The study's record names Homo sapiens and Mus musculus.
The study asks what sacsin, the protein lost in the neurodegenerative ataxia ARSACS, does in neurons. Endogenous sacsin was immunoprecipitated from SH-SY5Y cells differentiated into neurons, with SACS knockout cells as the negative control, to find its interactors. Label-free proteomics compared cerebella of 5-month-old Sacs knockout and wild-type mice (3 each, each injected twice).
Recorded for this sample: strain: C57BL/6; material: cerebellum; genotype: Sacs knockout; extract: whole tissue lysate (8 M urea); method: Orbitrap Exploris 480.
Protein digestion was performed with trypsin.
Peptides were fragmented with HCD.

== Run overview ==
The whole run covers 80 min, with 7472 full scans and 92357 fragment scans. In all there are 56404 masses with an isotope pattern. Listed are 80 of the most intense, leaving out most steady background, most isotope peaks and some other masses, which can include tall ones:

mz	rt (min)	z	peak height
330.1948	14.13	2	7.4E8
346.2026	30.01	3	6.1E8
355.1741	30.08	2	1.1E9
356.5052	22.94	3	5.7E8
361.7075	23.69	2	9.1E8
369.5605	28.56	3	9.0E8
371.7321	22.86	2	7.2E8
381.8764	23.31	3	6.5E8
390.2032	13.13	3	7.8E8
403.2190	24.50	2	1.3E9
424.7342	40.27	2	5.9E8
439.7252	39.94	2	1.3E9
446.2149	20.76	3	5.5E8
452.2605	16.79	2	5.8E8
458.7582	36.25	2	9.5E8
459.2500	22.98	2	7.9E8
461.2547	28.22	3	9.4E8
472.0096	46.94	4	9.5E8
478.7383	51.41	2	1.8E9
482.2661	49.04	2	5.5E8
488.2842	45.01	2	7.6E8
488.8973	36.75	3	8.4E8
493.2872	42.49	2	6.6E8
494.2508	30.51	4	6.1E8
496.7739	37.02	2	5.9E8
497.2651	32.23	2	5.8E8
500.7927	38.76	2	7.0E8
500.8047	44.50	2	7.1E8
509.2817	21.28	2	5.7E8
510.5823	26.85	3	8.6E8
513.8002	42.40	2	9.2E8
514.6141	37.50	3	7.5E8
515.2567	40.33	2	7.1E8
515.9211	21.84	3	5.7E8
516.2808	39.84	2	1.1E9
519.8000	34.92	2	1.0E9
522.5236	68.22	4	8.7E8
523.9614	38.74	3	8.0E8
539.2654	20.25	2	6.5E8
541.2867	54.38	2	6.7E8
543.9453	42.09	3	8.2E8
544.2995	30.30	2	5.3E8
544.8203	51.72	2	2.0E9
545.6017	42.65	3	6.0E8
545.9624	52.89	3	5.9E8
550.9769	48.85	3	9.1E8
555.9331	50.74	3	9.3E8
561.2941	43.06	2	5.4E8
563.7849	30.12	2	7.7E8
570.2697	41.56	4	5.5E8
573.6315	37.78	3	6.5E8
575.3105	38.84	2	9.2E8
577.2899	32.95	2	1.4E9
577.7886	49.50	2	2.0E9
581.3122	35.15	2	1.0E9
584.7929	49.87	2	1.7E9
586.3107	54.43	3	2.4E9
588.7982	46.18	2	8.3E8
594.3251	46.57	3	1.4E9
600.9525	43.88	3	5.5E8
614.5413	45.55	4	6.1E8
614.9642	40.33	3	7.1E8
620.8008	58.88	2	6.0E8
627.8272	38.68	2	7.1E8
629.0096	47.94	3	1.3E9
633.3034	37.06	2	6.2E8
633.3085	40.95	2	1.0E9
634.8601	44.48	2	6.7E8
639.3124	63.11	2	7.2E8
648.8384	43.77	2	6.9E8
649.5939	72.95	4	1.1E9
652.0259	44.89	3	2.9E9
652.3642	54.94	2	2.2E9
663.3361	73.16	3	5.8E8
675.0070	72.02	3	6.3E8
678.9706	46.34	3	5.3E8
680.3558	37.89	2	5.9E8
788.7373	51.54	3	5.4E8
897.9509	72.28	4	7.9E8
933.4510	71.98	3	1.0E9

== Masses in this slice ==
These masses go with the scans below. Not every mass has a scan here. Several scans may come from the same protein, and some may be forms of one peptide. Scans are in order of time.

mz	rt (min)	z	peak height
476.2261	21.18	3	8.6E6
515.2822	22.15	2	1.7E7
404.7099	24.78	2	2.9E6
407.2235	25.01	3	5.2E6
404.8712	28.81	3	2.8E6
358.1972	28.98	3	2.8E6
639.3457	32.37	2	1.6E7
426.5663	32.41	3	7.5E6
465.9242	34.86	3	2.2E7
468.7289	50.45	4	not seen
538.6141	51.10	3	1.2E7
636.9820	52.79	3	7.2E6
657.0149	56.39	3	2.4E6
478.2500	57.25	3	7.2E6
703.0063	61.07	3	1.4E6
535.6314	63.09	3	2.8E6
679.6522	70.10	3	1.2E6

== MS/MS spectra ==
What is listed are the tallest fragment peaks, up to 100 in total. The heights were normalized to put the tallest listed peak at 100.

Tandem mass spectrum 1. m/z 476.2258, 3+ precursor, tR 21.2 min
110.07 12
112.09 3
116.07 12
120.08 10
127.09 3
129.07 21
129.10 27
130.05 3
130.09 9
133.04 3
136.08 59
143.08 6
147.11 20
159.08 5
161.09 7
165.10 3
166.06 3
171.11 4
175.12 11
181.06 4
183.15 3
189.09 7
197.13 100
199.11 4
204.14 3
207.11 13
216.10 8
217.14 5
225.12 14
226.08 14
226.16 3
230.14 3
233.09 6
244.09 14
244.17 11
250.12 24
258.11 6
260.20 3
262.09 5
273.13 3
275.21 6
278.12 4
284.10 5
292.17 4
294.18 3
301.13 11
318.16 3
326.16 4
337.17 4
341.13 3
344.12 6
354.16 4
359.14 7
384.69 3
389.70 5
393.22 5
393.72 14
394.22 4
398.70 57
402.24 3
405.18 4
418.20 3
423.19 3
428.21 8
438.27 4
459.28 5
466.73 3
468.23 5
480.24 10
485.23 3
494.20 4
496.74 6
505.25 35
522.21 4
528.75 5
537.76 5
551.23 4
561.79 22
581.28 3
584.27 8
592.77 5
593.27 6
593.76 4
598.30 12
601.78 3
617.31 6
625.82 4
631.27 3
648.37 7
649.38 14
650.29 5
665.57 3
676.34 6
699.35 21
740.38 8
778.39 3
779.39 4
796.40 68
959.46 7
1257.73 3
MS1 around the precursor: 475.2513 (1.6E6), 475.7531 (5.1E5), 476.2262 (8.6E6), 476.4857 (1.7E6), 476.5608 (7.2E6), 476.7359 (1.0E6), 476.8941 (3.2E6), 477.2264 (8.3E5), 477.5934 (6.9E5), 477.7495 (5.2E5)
Candidate peptides:
  [-18.0106]-EIENYPTC[+57.0215]YKK	65%
Source protein: Gamma-soluble NSF attachment protein (Napg, Q9CWZ7), if the peptide is right
Assigned peaks: 147.11 (y1), 275.21 (y2), 438.27 (y3), 598.30 (y4), 699.35 (y5), 796.40 (y6), 398.70 (y6^2+), 959.46 (y7), 480.24 (y7^2+), 601.78 (y9^2+), 225.12 (b2), 354.16 (b3), 631.27 (b5), 129.10 (y1-H2O), 130.09 (y1-NH3), 778.39 (y6-H2O), 389.70 (y6-H2O^2+), 528.75 (y8-NH3^2+), 592.77 (y9-H2O^2+), 207.11 (b2-H2O), 197.13 (a2), 171.11 (internal PT-CO), 199.11 (internal PT), 216.10 (internal EN-CO), 226.08 (internal EN-H2O), 244.09 (internal EN), 250.12 (internal NY-CO), 262.09 (internal TC[+57.0215]), 278.12 (internal NY), 292.17 (internal YK), 359.14 (internal PTC[+57.0215]), 133.04 (imm. C(cam)), 136.08 (imm. Y), 593.27 (y9-H2O^2+ M+1)

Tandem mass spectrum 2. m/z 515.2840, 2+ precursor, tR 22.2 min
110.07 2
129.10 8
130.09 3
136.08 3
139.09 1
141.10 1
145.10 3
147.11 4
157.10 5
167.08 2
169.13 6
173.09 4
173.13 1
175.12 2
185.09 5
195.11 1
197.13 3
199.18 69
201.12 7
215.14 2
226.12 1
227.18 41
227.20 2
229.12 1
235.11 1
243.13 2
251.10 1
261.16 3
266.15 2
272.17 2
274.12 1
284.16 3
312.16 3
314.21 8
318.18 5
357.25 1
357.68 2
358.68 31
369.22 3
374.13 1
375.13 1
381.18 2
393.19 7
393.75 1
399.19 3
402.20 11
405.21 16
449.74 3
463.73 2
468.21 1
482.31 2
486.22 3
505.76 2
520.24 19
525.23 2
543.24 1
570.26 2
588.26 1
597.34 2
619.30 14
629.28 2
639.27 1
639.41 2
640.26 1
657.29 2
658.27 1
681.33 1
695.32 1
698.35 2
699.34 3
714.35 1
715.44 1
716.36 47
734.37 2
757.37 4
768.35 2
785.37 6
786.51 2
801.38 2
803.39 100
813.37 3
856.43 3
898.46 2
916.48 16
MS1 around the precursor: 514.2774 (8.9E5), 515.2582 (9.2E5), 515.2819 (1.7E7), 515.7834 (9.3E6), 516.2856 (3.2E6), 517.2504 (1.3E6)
Candidate peptides:
  ILSPVDSGNK	99%
Source protein: Spectrin beta chain, erythrocytic (Sptb, P15508)
Assigned peaks: 147.11 (y1), 261.16 (y2), 318.18 (y3), 405.21 (y4), 520.24 (y5), 619.30 (y6), 716.36 (y7), 358.68 (y7^2+), 803.39 (y8), 402.20 (y8^2+), 916.48 (y9), 227.18 (b2), 314.21 (b3), 129.10 (y1-H2O), 130.09 (y1-NH3), 698.35 (y7-H2O), 699.34 (y7-NH3), 785.37 (y8-H2O), 393.19 (y8-H2O^2+), 898.46 (y9-H2O), 449.74 (y9-H2O^2+), 199.18 (a2), 157.10 (internal SP-CO), 167.08 (internal SP-H2O), 169.13 (internal PV-CO), 173.13 (internal LS-CO), 185.09 (internal SP), 197.13 (internal PV), 201.12 (internal LS), 266.15 (internal SPV-H2O), 284.16 (internal SPV), 312.16 (internal PVD), 374.13 (internal DSGN), 399.19 (internal SPVD), 570.26 (internal PVDSGN)
Probably mixed in: TAVC[+57.0215]DIPPR/2 at m/z 514.76, with 173.09 (b2), 175.12 (y1), 369.22 (y3), 597.34 (y5), 757.37 (y6), 856.43 (y7)

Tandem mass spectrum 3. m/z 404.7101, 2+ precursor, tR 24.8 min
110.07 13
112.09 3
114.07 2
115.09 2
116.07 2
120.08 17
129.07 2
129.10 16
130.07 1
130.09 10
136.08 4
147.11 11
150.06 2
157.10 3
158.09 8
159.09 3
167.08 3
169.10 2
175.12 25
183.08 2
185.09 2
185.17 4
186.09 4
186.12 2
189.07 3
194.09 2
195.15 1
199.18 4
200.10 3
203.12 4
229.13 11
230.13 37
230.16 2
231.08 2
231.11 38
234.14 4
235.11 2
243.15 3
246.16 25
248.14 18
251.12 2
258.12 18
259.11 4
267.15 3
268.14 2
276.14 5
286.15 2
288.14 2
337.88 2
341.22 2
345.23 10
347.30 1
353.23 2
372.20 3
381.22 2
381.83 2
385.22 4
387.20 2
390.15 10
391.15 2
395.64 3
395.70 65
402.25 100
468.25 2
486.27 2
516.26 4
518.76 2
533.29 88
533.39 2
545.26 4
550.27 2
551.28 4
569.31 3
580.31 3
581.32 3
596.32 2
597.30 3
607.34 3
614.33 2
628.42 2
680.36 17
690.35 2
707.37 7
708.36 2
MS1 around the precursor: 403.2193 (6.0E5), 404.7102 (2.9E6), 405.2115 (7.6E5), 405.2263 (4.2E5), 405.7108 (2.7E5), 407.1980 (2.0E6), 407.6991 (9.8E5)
Candidate peptides:
  QFMGVAR	99%
Source protein: Regulating synaptic membrane exocytosis protein 4 (Rims4, P60191)
Assigned peaks: 175.12 (y1), 246.16 (y2), 345.23 (y3), 402.25 (y4), 533.29 (y5), 267.15 (y5^2+), 680.36 (y6), 276.14 (b2), 158.09 (y1-NH3), 229.13 (y2-NH3), 385.22 (y4-NH3), 516.26 (y5-NH3), 258.12 (b2-H2O), 259.11 (b2-NH3), 390.15 (b3-NH3), 545.26 (b5-H2O), 248.14 (a2), 395.70 (precursor-H2O^2+), 129.10 (internal GV-CO), 157.10 (internal GV), 189.07 (internal MG), 288.14 (internal MGV), 112.09 (imm. R-NH3), 120.08 (imm. F)

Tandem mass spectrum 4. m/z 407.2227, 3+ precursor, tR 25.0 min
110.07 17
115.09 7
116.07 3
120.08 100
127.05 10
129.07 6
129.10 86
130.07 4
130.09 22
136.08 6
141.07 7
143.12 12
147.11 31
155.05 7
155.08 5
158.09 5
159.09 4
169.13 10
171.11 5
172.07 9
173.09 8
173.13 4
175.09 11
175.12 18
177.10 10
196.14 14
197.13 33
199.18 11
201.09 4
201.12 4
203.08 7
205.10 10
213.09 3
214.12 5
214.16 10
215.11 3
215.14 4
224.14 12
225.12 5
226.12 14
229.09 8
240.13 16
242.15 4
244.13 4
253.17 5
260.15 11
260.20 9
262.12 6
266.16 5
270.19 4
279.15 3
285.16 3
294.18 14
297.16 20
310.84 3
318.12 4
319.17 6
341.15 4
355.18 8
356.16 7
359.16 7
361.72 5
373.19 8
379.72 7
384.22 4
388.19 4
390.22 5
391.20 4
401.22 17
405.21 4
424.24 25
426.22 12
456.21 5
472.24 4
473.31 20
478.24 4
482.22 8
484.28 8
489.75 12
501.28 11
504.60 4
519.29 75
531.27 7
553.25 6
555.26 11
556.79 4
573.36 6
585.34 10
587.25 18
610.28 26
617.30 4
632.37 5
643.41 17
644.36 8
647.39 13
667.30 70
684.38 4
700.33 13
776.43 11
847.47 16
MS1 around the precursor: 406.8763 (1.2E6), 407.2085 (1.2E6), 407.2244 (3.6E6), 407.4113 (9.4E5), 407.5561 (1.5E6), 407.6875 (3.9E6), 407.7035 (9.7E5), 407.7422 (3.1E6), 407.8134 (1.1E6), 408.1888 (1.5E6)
Candidate peptides:
  QLMAEKPQFK	99%
Source protein: Spectrin beta chain, erythrocytic (Sptb, P15508)
Assigned peaks: 147.11 (y1), 294.18 (y2), 519.29 (y4), 260.15 (y4^2+), 776.43 (y6), 847.47 (y7), 424.24 (y7^2+), 489.75 (y8^2+), 242.15 (b2), 373.19 (b3), 129.10 (y1-H2O), 130.09 (y1-NH3), 405.21 (y3-NH3), 501.28 (y4-H2O), 379.72 (y6-H2O^2+), 224.14 (b2-H2O), 225.12 (b2-NH3), 355.18 (b3-H2O), 356.16 (b3-NH3), 426.22 (b4-H2O), 555.26 (b5-H2O), 391.20 (b7-NH3^2+), 214.16 (a2), 401.22 (precursor-H2O^3+), 120.08 (imm. F)

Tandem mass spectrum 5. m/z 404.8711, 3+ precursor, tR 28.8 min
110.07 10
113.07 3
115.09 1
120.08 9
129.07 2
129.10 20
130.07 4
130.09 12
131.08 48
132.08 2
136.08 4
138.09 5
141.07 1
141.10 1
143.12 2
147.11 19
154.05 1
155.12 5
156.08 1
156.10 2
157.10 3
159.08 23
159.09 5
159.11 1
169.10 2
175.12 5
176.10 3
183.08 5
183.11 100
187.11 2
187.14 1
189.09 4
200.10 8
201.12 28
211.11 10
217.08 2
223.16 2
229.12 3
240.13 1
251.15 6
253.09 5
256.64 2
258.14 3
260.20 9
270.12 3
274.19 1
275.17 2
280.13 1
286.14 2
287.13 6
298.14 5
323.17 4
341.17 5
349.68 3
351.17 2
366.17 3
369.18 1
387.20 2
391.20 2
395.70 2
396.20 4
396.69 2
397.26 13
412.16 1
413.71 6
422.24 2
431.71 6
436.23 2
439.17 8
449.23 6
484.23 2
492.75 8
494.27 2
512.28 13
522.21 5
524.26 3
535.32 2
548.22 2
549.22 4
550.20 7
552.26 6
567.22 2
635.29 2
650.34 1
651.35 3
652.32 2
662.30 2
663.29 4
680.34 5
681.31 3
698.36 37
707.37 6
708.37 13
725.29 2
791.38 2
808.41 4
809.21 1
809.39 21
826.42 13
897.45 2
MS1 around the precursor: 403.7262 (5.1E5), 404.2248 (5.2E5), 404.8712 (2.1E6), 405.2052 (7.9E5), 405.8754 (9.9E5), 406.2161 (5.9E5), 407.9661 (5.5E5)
Candidate peptides:
  EVSAQWDHLK	99%
Source protein: Spectrin beta chain, erythrocytic (Sptb, P15508)
Assigned peaks: 147.11 (y1), 260.20 (y2), 397.26 (y3), 512.28 (y4), 256.64 (y4^2+), 698.36 (y5), 349.68 (y5^2+), 826.42 (y6), 413.71 (y6^2+), 897.45 (y7), 449.23 (y7^2+), 492.75 (y8^2+), 229.12 (b2), 129.10 (y1-H2O), 130.09 (y1-NH3), 494.27 (y4-H2O), 341.17 (y5-NH3^2+), 808.41 (y6-H2O), 809.39 (y6-NH3), 484.23 (y8-NH3^2+), 211.11 (b2-H2O), 298.14 (b3-H2O), 369.18 (b4-H2O), 201.12 (a2), 240.13 (internal VSA-H2O), 258.14 (internal VSA), 287.13 (internal SAQ), 439.17 (internal WDH), 552.26 (internal WDHL), 110.07 (imm. H), 159.09 (imm. W)

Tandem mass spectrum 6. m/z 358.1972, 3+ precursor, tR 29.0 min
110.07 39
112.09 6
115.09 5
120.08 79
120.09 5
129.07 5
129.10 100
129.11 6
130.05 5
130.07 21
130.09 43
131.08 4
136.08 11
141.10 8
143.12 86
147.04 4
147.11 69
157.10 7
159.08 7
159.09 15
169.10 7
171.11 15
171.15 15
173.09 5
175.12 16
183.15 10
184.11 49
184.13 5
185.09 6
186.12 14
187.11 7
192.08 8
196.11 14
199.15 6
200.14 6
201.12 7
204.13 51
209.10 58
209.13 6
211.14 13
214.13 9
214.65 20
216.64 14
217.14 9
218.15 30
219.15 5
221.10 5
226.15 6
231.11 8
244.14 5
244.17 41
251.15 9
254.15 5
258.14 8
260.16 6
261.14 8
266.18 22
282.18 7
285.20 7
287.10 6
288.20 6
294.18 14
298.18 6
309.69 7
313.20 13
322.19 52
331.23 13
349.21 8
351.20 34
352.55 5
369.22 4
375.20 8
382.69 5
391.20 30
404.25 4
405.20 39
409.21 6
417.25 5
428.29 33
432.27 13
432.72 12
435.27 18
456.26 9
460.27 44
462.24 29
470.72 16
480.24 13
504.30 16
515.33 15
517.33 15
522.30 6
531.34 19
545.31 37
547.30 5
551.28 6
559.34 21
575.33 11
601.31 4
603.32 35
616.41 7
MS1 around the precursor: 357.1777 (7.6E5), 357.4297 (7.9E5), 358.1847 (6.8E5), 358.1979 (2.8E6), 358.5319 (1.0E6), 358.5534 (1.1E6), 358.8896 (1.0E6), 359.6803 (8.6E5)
Candidate peptides:
  AHLLSAEFGK	50%
  AHILSAEFGK	50%
Source protein: Spectrin beta chain, erythrocytic (Sptb, P15508)
Assigned peaks under the best match: 147.11 (y1), 204.13 (y2), 351.20 (y3), 480.24 (y4), 209.10 (b2), 322.19 (b3), 435.27 (b4), 522.30 (b5), 129.10 (y1-H2O), 130.09 (y1-NH3), 186.12 (y2-H2O), 187.11 (y2-NH3), 462.24 (y4-H2O), 504.30 (b5-H2O), 575.33 (b6-H2O), 110.07 (imm. H), 120.08 (imm. F)
Probably mixed in: GRVFVSPLAK/3 at m/z 358.55, with 214.13 (b2), 218.15 (y2), 331.23 (y3), 428.29 (y4), 460.27 (b4), 559.34 (b5)

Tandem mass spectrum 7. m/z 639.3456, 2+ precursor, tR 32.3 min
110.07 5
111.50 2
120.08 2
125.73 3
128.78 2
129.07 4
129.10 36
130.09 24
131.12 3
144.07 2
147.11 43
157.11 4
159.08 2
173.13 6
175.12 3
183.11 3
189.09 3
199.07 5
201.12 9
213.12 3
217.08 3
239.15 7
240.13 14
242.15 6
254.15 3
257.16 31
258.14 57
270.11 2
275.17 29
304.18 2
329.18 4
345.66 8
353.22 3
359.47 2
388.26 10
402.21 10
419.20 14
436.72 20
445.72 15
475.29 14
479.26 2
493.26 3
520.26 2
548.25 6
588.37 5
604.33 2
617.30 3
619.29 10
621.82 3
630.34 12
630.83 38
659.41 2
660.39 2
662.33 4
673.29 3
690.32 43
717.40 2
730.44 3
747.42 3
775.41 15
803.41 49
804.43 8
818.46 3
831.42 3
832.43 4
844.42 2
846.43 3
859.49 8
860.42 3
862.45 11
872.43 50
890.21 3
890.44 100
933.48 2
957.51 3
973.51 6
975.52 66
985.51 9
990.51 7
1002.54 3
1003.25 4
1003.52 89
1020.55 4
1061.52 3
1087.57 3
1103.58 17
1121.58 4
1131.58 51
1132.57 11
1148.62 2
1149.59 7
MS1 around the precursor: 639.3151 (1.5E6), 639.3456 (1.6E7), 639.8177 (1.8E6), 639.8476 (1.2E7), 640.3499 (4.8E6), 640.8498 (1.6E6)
Candidate peptides:
  RFDEAALSIQK	99%
Source protein: Gamma-soluble NSF attachment protein (Napg, Q9CWZ7)
Assigned peaks: 147.11 (y1), 275.17 (y2), 388.26 (y3), 475.29 (y4), 588.37 (y5), 659.41 (y6), 730.44 (y7), 859.49 (y8), 1121.58 (y10), 304.18 (b2), 419.20 (b3), 548.25 (b4), 619.29 (b5), 690.32 (b6), 345.66 (b6^2+), 803.41 (b7), 402.21 (b7^2+), 890.44 (b8), 445.72 (b8^2+), 1003.52 (b9), 1131.58 (b10), 129.10 (y1-H2O), 130.09 (y1-NH3), 257.16 (y2-H2O), 258.14 (y2-NH3), 1103.58 (y10-H2O), 673.29 (b6-NH3), 872.43 (b8-H2O), 436.72 (b8-H2O^2+), 985.51 (b9-H2O), 493.26 (b9-H2O^2+), 662.33 (a6), 775.41 (a7), 975.52 (a9), 630.34 (precursor-H2O^2+), 630.83 (precursor-NH3^2+), 173.13 (internal LS-CO), 183.11 (internal LS-H2O), 201.12 (internal LS), 242.15 (internal IQ), 329.18 (internal SIQ), 120.08 (imm. F)
Probably mixed in: DTAGDASESALLK/2 at m/z 639.31, with 217.08 (b2), 660.39 (y6), 747.42 (y7), 818.46 (y8), 990.51 (y10)

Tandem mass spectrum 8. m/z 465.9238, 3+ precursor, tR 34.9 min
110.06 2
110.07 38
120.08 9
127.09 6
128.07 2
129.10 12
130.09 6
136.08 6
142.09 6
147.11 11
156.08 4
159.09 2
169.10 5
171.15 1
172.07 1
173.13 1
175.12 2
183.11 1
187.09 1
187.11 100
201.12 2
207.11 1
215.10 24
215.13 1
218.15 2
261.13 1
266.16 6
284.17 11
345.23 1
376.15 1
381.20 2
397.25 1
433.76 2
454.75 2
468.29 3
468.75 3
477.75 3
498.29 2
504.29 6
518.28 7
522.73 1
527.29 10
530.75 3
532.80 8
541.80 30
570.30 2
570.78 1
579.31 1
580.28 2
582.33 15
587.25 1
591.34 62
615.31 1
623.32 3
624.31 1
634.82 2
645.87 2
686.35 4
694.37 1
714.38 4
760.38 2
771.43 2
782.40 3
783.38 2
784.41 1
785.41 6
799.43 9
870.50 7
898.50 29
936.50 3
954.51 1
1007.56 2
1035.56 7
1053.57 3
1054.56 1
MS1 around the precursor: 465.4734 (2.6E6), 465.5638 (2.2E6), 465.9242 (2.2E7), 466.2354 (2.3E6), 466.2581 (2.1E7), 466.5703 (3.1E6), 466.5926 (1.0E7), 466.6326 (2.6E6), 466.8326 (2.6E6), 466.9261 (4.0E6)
Candidate peptides:
  DVVSERLEALHK	99%
Source protein: Spectrin beta chain, erythrocytic (Sptb, P15508)
Assigned peaks: 147.11 (y1), 284.17 (y2), 397.25 (y3), 468.29 (y4), 433.76 (y7^2+), 498.29 (y8^2+), 541.80 (y9^2+), 591.34 (y10^2+), 215.10 (b2), 686.35 (b6), 799.43 (b7), 129.10 (y1-H2O), 130.09 (y1-NH3), 266.16 (y2-H2O), 532.80 (y9-H2O^2+), 582.33 (y10-H2O^2+), 187.11 (a2), 771.43 (a7), 110.07 (imm. H)

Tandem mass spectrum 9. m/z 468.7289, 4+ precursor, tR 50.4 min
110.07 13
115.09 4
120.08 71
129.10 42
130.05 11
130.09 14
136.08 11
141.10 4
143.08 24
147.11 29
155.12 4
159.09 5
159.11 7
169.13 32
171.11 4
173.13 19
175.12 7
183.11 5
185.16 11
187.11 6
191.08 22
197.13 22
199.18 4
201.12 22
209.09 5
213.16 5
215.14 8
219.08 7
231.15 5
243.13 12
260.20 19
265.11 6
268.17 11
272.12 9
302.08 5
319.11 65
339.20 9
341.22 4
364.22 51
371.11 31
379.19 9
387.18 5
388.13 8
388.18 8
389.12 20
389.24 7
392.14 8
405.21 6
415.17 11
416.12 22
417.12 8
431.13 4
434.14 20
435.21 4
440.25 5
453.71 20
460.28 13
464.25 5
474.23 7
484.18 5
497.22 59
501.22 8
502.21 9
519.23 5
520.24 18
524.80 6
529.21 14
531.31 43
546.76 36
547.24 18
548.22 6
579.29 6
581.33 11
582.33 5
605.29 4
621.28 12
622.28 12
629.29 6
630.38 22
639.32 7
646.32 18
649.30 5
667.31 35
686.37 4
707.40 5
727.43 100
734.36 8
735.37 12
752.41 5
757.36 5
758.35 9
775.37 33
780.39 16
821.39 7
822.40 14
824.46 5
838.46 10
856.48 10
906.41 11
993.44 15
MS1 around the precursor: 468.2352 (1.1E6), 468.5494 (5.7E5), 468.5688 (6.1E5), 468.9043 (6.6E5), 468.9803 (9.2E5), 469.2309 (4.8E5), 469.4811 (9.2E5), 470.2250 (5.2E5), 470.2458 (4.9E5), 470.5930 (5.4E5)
Candidate peptides:
  KFEDFLVSMENNRDK	99%
Source protein: Spectrin beta chain, erythrocytic (Sptb, P15508)
Assigned peaks: 147.11 (y1), 646.32 (y5), 775.37 (y6), 388.18 (y6^2+), 906.41 (y7), 453.71 (y7^2+), 993.44 (y8), 497.22 (y8^2+), 546.76 (y9^2+), 405.21 (b3), 520.24 (b4), 667.31 (b5), 780.39 (b6), 129.10 (y1-H2O), 130.09 (y1-NH3), 757.36 (y6-H2O), 758.35 (y6-NH3), 649.30 (b5-H2O), 639.32 (a5), 392.14 (internal FED), 120.08 (imm. F)

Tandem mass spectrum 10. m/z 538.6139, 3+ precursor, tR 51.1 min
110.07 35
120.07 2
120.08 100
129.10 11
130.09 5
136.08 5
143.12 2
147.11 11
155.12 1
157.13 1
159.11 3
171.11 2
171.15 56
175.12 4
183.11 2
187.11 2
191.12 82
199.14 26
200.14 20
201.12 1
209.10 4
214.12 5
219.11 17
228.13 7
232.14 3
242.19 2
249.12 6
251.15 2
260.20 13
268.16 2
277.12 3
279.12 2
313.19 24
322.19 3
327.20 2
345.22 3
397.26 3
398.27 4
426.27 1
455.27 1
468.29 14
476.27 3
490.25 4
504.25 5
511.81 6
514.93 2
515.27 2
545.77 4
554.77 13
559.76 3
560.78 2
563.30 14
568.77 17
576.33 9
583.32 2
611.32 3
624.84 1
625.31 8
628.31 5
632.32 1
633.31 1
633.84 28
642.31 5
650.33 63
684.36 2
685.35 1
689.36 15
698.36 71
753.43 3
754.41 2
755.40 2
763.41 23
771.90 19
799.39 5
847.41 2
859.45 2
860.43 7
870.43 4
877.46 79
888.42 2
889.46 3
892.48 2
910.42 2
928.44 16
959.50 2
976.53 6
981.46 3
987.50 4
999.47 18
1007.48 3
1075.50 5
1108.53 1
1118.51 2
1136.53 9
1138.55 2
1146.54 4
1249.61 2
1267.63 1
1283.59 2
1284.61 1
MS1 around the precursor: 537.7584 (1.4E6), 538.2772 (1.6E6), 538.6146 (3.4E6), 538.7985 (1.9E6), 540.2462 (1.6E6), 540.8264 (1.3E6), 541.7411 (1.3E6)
Candidate peptides:
  AFEDELRGLDAHLK	99%
Source protein: Spectrin beta chain, erythrocytic (Sptb, P15508)
Assigned peaks: 147.11 (y1), 260.20 (y2), 397.26 (y3), 468.29 (y4), 583.32 (y5), 753.43 (y7), 455.27 (y8^2+), 511.81 (y9^2+), 576.33 (y10^2+), 633.84 (y11^2+), 698.36 (y12^2+), 771.90 (y13^2+), 514.93 (y13^3+), 219.11 (b2), 1146.54 (b10), 129.10 (y1-H2O), 130.09 (y1-NH3), 242.19 (y2-H2O), 624.84 (y11-H2O^2+), 689.36 (y12-H2O^2+), 191.12 (a2), 143.12 (internal GL-CO), 171.11 (internal GL), 209.10 (internal AH), 249.12 (internal FE-CO), 251.15 (internal HL), 277.12 (internal FE), 322.19 (internal AHL), 110.07 (imm. H), 120.08 (imm. F), 515.27 (y13^3+ M+1)

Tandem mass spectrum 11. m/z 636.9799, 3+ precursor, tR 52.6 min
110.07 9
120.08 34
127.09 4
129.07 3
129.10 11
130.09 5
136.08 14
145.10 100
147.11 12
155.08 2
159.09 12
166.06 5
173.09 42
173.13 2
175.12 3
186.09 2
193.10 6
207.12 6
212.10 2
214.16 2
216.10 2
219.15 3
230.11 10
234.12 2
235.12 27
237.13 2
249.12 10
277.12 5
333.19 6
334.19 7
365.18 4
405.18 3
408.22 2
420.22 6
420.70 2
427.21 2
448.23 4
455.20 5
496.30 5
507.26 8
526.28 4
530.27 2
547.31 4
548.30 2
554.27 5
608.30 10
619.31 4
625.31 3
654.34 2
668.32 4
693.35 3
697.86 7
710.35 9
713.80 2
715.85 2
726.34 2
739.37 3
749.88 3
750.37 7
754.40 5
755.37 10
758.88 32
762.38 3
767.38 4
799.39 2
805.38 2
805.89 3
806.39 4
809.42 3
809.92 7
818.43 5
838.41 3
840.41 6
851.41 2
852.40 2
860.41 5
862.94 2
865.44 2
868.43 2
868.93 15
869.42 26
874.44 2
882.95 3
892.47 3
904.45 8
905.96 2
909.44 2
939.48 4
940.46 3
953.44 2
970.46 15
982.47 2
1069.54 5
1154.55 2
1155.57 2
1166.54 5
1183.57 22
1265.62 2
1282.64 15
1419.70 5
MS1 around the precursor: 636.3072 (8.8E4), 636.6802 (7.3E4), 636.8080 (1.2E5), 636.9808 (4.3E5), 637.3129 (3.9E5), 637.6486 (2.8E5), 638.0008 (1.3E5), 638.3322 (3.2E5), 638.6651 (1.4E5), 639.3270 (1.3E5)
Candidate peptides:
  TAGYPHVNVTNFTSSWK	99%
Source protein: Spectrin beta chain, erythrocytic (Sptb, P15508)
Assigned peaks: 147.11 (y1), 333.19 (y2), 420.22 (y3), 507.26 (y4), 608.30 (y5), 755.37 (y6), 869.42 (y7), 970.46 (y8), 1069.54 (y9), 1183.57 (y10), 1282.64 (y11), 1419.70 (y12), 710.35 (y12^2+), 758.88 (y13^2+), 868.93 (y15^2+), 904.45 (y16^2+), 173.09 (b2), 230.11 (b3), 840.41 (b8), 420.70 (b8^2+), 939.48 (b9), 1154.55 (b11), 129.10 (y1-H2O), 130.09 (y1-NH3), 851.41 (y7-H2O), 852.40 (y7-NH3), 953.44 (y8-NH3), 1166.54 (y10-NH3), 1265.62 (y11-NH3), 749.88 (y13-H2O^2+), 750.37 (y13-NH3^2+), 860.41 (y15-NH3^2+), 155.08 (b2-H2O), 212.10 (b3-H2O), 145.10 (a2), 129.07 (internal AG), 207.12 (internal PH-CO), 216.10 (internal TN), 235.12 (internal PH), 237.13 (internal HV), 249.12 (internal FT), 334.19 (internal PHV), 448.23 (internal PHVN), 455.20 (internal GYPH), 110.07 (imm. H), 120.08 (imm. F), 136.08 (imm. Y), 159.09 (imm. W), 1155.57 (b11 M+1)

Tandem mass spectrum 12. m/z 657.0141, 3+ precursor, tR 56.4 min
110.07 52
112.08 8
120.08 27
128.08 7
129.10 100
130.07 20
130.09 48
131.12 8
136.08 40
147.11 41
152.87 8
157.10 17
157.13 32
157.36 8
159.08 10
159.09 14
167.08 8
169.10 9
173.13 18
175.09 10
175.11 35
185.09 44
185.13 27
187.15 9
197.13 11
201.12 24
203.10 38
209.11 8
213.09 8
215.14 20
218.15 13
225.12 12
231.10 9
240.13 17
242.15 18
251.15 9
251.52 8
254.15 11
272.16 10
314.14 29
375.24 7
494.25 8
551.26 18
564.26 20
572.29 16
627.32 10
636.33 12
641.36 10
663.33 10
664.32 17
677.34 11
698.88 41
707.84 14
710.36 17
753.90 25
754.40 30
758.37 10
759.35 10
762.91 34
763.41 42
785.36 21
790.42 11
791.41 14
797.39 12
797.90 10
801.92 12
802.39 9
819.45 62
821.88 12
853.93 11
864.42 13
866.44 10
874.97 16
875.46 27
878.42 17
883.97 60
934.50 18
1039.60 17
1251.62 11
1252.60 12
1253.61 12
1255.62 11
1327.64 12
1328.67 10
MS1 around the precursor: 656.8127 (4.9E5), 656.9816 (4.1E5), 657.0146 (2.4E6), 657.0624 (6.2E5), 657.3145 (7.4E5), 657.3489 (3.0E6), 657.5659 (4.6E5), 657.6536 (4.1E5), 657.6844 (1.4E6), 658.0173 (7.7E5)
Candidate peptides:
  TTELQDELSHLRSQIAK	99%
Source protein: Mitochondrial fission regulator 1-like (Mtfr1l, Q9CWE0)
Assigned peaks: 147.11 (y1), 218.15 (y2), 1039.60 (y9), 641.36 (y11^2+), 698.88 (y12^2+), 762.91 (y13^2+), 819.45 (y14^2+), 883.97 (y15^2+), 934.50 (y16^2+), 203.10 (b2), 129.10 (y1-H2O), 130.09 (y1-NH3), 201.12 (y2-NH3), 753.90 (y13-H2O^2+), 754.40 (y13-NH3^2+), 874.97 (y15-H2O^2+), 875.46 (y15-NH3^2+), 185.09 (b2-H2O), 314.14 (b3-H2O), 175.11 (a2), 157.13 (internal IA-CO), 185.13 (internal IA), 213.09 (internal TE-H2O), 231.10 (internal TE), 242.15 (internal LQ), 110.07 (imm. H), 763.41 (y13^2+ M+1)

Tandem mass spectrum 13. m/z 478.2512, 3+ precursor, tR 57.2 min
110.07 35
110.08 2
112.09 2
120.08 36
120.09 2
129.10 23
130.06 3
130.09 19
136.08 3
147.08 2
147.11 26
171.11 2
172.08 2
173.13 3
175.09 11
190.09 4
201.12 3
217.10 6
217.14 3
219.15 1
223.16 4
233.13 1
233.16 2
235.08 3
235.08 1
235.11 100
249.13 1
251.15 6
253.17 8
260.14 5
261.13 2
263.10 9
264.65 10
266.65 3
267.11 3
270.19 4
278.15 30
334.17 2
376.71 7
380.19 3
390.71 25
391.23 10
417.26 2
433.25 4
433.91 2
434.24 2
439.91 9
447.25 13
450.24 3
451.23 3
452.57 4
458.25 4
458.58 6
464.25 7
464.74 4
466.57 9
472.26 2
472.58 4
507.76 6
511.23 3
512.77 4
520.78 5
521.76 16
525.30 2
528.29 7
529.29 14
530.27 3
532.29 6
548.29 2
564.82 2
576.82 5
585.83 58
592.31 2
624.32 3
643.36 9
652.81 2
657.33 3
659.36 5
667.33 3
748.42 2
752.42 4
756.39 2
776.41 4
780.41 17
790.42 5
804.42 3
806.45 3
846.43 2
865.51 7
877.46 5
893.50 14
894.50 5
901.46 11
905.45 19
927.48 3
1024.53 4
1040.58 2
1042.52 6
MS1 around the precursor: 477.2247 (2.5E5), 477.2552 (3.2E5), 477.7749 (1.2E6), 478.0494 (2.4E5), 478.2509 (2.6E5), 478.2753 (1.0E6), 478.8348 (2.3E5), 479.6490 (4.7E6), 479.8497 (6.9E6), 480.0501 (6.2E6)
Candidate peptides:
  DFLRPFEHIMK	99%
Source protein: Brefeldin A-inhibited guanine nucleotide-exchange protein 1 (Arfgef1, G3X9K3) (or a close relative)
Assigned peaks: 147.11 (y1), 278.15 (y2), 391.23 (y3), 528.29 (y4), 264.65 (y4^2+), 657.33 (y5), 804.42 (y6), 901.46 (y7), 451.23 (y7^2+), 529.29 (y8^2+), 585.83 (y9^2+), 659.36 (y10^2+), 439.91 (y10^3+), 263.10 (b2), 532.29 (b4), 266.65 (b4^2+), 776.41 (b6), 905.45 (b7), 1042.52 (b8), 521.76 (b8^2+), 129.10 (y1-H2O), 130.09 (y1-NH3), 260.14 (y2-H2O), 261.13 (y2-NH3), 576.82 (y9-H2O^2+), 380.19 (b6-NH3^2+), 235.11 (a2), 877.46 (a7), 472.58 (precursor-NH3^3+), 223.16 (internal HI-CO), 251.15 (internal HI), 267.11 (internal EH), 270.19 (internal LR), 417.26 (internal FLR), 511.23 (internal PFEH), 530.27 (internal RPFE), 624.32 (internal PFEHI), 110.07 (imm. H), 112.09 (imm. R-NH3), 120.08 (imm. F)

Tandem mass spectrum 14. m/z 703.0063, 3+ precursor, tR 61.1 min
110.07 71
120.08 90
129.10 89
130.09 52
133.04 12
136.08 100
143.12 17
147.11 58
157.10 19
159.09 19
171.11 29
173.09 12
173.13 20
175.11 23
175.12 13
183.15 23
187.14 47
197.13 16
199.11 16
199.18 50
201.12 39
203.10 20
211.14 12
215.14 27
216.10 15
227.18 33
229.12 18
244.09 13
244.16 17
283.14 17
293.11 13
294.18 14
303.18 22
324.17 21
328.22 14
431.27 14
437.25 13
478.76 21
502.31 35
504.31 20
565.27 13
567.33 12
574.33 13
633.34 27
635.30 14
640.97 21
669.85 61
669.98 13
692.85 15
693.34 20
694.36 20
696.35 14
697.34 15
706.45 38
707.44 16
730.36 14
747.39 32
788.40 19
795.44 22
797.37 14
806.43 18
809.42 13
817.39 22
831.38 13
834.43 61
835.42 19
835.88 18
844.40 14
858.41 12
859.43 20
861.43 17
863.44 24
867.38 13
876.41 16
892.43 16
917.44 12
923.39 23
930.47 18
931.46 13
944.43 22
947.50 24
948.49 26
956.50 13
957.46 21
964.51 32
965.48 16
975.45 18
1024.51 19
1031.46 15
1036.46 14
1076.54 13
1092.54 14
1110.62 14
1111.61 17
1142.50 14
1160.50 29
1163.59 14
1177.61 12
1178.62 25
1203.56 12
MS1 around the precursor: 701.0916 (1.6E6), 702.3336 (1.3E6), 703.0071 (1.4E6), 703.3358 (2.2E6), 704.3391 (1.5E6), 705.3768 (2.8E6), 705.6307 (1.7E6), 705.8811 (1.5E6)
Candidate peptides:
  VSHLEQCFSELSNMAAGRK	99%
Source protein: Spectrin beta chain, erythrocytic (Sptb, P15508)
Assigned peaks: 147.11 (y1), 431.27 (y4), 502.31 (y5), 633.34 (y6), 747.39 (y7), 834.43 (y8), 947.50 (y9), 1076.54 (y10), 1163.59 (y11), 835.88 (y15^2+), 892.43 (y16^2+), 640.97 (y17^3+), 669.98 (y18^3+), 324.17 (b3), 437.25 (b4), 694.36 (b6), 797.37 (b7), 944.43 (b8), 1031.46 (b9), 1160.50 (b10), 129.10 (y1-H2O), 130.09 (y1-NH3), 730.36 (y7-NH3), 817.39 (y8-NH3), 930.47 (y9-NH3), 1142.50 (b10-H2O), 697.34 (precursor-NH3^3+), 110.07 (imm. H), 120.08 (imm. F), 948.49 (y9 M+1)

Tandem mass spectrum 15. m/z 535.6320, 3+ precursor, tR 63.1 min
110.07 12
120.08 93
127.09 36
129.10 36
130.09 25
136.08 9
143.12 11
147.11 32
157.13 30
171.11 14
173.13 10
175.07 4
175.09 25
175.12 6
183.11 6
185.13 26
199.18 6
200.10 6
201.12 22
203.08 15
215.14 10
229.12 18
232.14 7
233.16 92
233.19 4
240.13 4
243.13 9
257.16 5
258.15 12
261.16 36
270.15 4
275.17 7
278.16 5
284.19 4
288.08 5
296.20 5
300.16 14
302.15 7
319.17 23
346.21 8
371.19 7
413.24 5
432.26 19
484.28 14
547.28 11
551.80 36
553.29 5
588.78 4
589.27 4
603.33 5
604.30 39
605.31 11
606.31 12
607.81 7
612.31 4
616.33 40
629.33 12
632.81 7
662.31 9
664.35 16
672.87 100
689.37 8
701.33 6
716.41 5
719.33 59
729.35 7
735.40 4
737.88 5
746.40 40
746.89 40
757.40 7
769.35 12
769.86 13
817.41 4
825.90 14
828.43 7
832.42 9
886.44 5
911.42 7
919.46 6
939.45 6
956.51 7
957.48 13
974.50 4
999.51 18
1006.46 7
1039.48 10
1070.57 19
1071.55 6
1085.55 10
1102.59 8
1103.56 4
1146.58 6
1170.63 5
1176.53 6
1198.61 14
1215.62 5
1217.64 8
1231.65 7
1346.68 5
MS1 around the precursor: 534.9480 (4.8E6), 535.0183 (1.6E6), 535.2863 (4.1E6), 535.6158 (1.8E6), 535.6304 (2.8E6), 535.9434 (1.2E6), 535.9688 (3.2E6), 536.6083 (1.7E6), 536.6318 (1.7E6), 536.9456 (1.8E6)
Candidate peptides:
  LFLEGFRLPGEAQK	98%
Source protein: Brefeldin A-inhibited guanine nucleotide-exchange protein 1 (Arfgef1, G3X9K3)
Assigned peaks: 147.11 (y1), 275.17 (y2), 346.21 (y3), 629.33 (y6), 1102.59 (y10), 551.80 (y10^2+), 1231.65 (y11), 616.33 (y11^2+), 672.87 (y12^2+), 746.40 (y13^2+), 261.16 (b2), 129.10 (y1-H2O), 130.09 (y1-NH3), 257.16 (y2-H2O), 258.15 (y2-NH3), 607.81 (y11-NH3^2+), 664.35 (y12-NH3^2+), 689.37 (b6-H2O), 233.16 (a2), 300.16 (internal LEG), 120.08 (imm. F)
Probably mixed in: LAVEALSSLDGDLSGR/3 at m/z 534.95, with 175.12 (y1), 185.13 (b2), 232.14 (y2), 284.19 (b3), 319.17 (y3), 413.24 (b4), 432.26 (y4), 484.28 (b5), 547.28 (y5), 604.30 (y6), 719.33 (y7), 832.42 (y8)

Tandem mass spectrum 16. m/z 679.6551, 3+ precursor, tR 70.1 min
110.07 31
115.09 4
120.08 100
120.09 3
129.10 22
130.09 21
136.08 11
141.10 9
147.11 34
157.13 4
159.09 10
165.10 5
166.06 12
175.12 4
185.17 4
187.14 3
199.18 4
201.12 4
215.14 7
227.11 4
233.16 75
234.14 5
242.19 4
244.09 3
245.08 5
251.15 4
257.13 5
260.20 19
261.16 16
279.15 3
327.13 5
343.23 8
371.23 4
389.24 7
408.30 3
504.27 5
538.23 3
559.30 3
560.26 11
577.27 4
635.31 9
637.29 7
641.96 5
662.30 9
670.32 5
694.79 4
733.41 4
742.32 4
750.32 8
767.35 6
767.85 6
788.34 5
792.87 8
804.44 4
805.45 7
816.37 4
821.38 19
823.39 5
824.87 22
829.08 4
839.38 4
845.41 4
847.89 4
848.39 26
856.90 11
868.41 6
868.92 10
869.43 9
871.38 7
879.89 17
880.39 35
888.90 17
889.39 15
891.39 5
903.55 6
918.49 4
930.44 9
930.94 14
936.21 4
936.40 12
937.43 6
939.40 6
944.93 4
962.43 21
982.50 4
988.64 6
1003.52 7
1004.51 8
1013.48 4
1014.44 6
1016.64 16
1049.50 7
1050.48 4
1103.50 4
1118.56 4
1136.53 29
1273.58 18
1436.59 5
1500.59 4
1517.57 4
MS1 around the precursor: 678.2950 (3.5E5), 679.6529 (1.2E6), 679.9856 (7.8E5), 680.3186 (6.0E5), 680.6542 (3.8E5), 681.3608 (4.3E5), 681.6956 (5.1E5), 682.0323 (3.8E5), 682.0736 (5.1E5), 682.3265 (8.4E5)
Candidate peptides:
  LFQDM[+15.9949]LHSIDWMDEIK	99%
Source protein: Spectrin beta chain, erythrocytic (Sptb, P15508)
Assigned peaks: 147.11 (y1), 260.20 (y2), 389.24 (y3), 504.27 (y4), 635.31 (y5), 821.38 (y6), 936.40 (y7), 1049.50 (y8), 1136.53 (y9), 1273.58 (y10), 637.29 (y10^2+), 888.90 (y14^2+), 962.43 (y15^2+), 641.96 (y15^3+), 261.16 (b2), 767.35 (b12^2+), 824.87 (b13^2+), 889.39 (b14^2+), 129.10 (y1-H2O), 130.09 (y1-NH3), 242.19 (y2-H2O), 371.23 (y3-H2O), 560.26 (y9-NH3^2+), 816.37 (y13-NH3^2+), 856.90 (y14-CH4SO^2+), 879.89 (y14-H2O^2+), 930.44 (y15-CH4SO^2+), 880.39 (b14-H2O^2+), 233.16 (a2), 201.12 (internal SI), 244.09 (internal QD), 245.08 (internal DE), 251.15 (internal LH), 110.07 (imm. H), 120.08 (imm. F), 159.09 (imm. W), 767.85 (b12^2+ M+1), 930.94 (y15-CH4SO^2+ M+1)

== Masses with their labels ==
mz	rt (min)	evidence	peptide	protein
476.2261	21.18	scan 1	[-18.0106]-EIENYPTC[+57.0215]YKK (uncertain)	Napg, if the peptide is right
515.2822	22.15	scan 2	ILSPVDSGNK	Sptb
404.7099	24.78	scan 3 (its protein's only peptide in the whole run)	QFMGVAR	Rims4 (rests on one peptide)
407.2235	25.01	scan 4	QLMAEKPQFK	Sptb
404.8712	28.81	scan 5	EVSAQWDHLK	Sptb
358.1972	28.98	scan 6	AHLLSAEFGK (I or L uncertain)	Sptb
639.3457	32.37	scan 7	RFDEAALSIQK	Napg
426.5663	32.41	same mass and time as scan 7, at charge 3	RFDEAALSIQK	Napg
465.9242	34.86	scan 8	DVVSERLEALHK	Sptb
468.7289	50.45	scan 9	KFEDFLVSMENNRDK	Sptb
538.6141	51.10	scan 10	AFEDELRGLDAHLK	Sptb
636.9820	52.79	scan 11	TAGYPHVNVTNFTSSWK	Sptb
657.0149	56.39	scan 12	TTELQDELSHLRSQIAK	Mtfr1l
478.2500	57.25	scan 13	DFLRPFEHIMK	Arfgef1 (or a close relative)
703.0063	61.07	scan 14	VSHLEQCFSELSNMAAGRK	Sptb
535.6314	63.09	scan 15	LFLEGFRLPGEAQK	Arfgef1
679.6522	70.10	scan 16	LFQDM[+15.9949]LHSIDWMDEIK	Sptb

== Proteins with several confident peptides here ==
- Scans 2, 4, 5, 6, 8, 9, 10, 11, 14 and 16: 10 peptides of Spectrin beta chain, erythrocytic (Sptb, P15508). These scans cover residues 187-203, 525-550, 604-622, 673-686, 712-721, 1201-1225 and 1330-1351 of its 2128 residues.
- Scans 13 and 15: 2 peptides of Brefeldin A-inhibited guanine nucleotide-exchange protein 1 (Arfgef1, G3X9K3). These scans cover residues 780-793 and 1232-1242 of its 1846 residues. 1 of the peptides could also come from a close relative.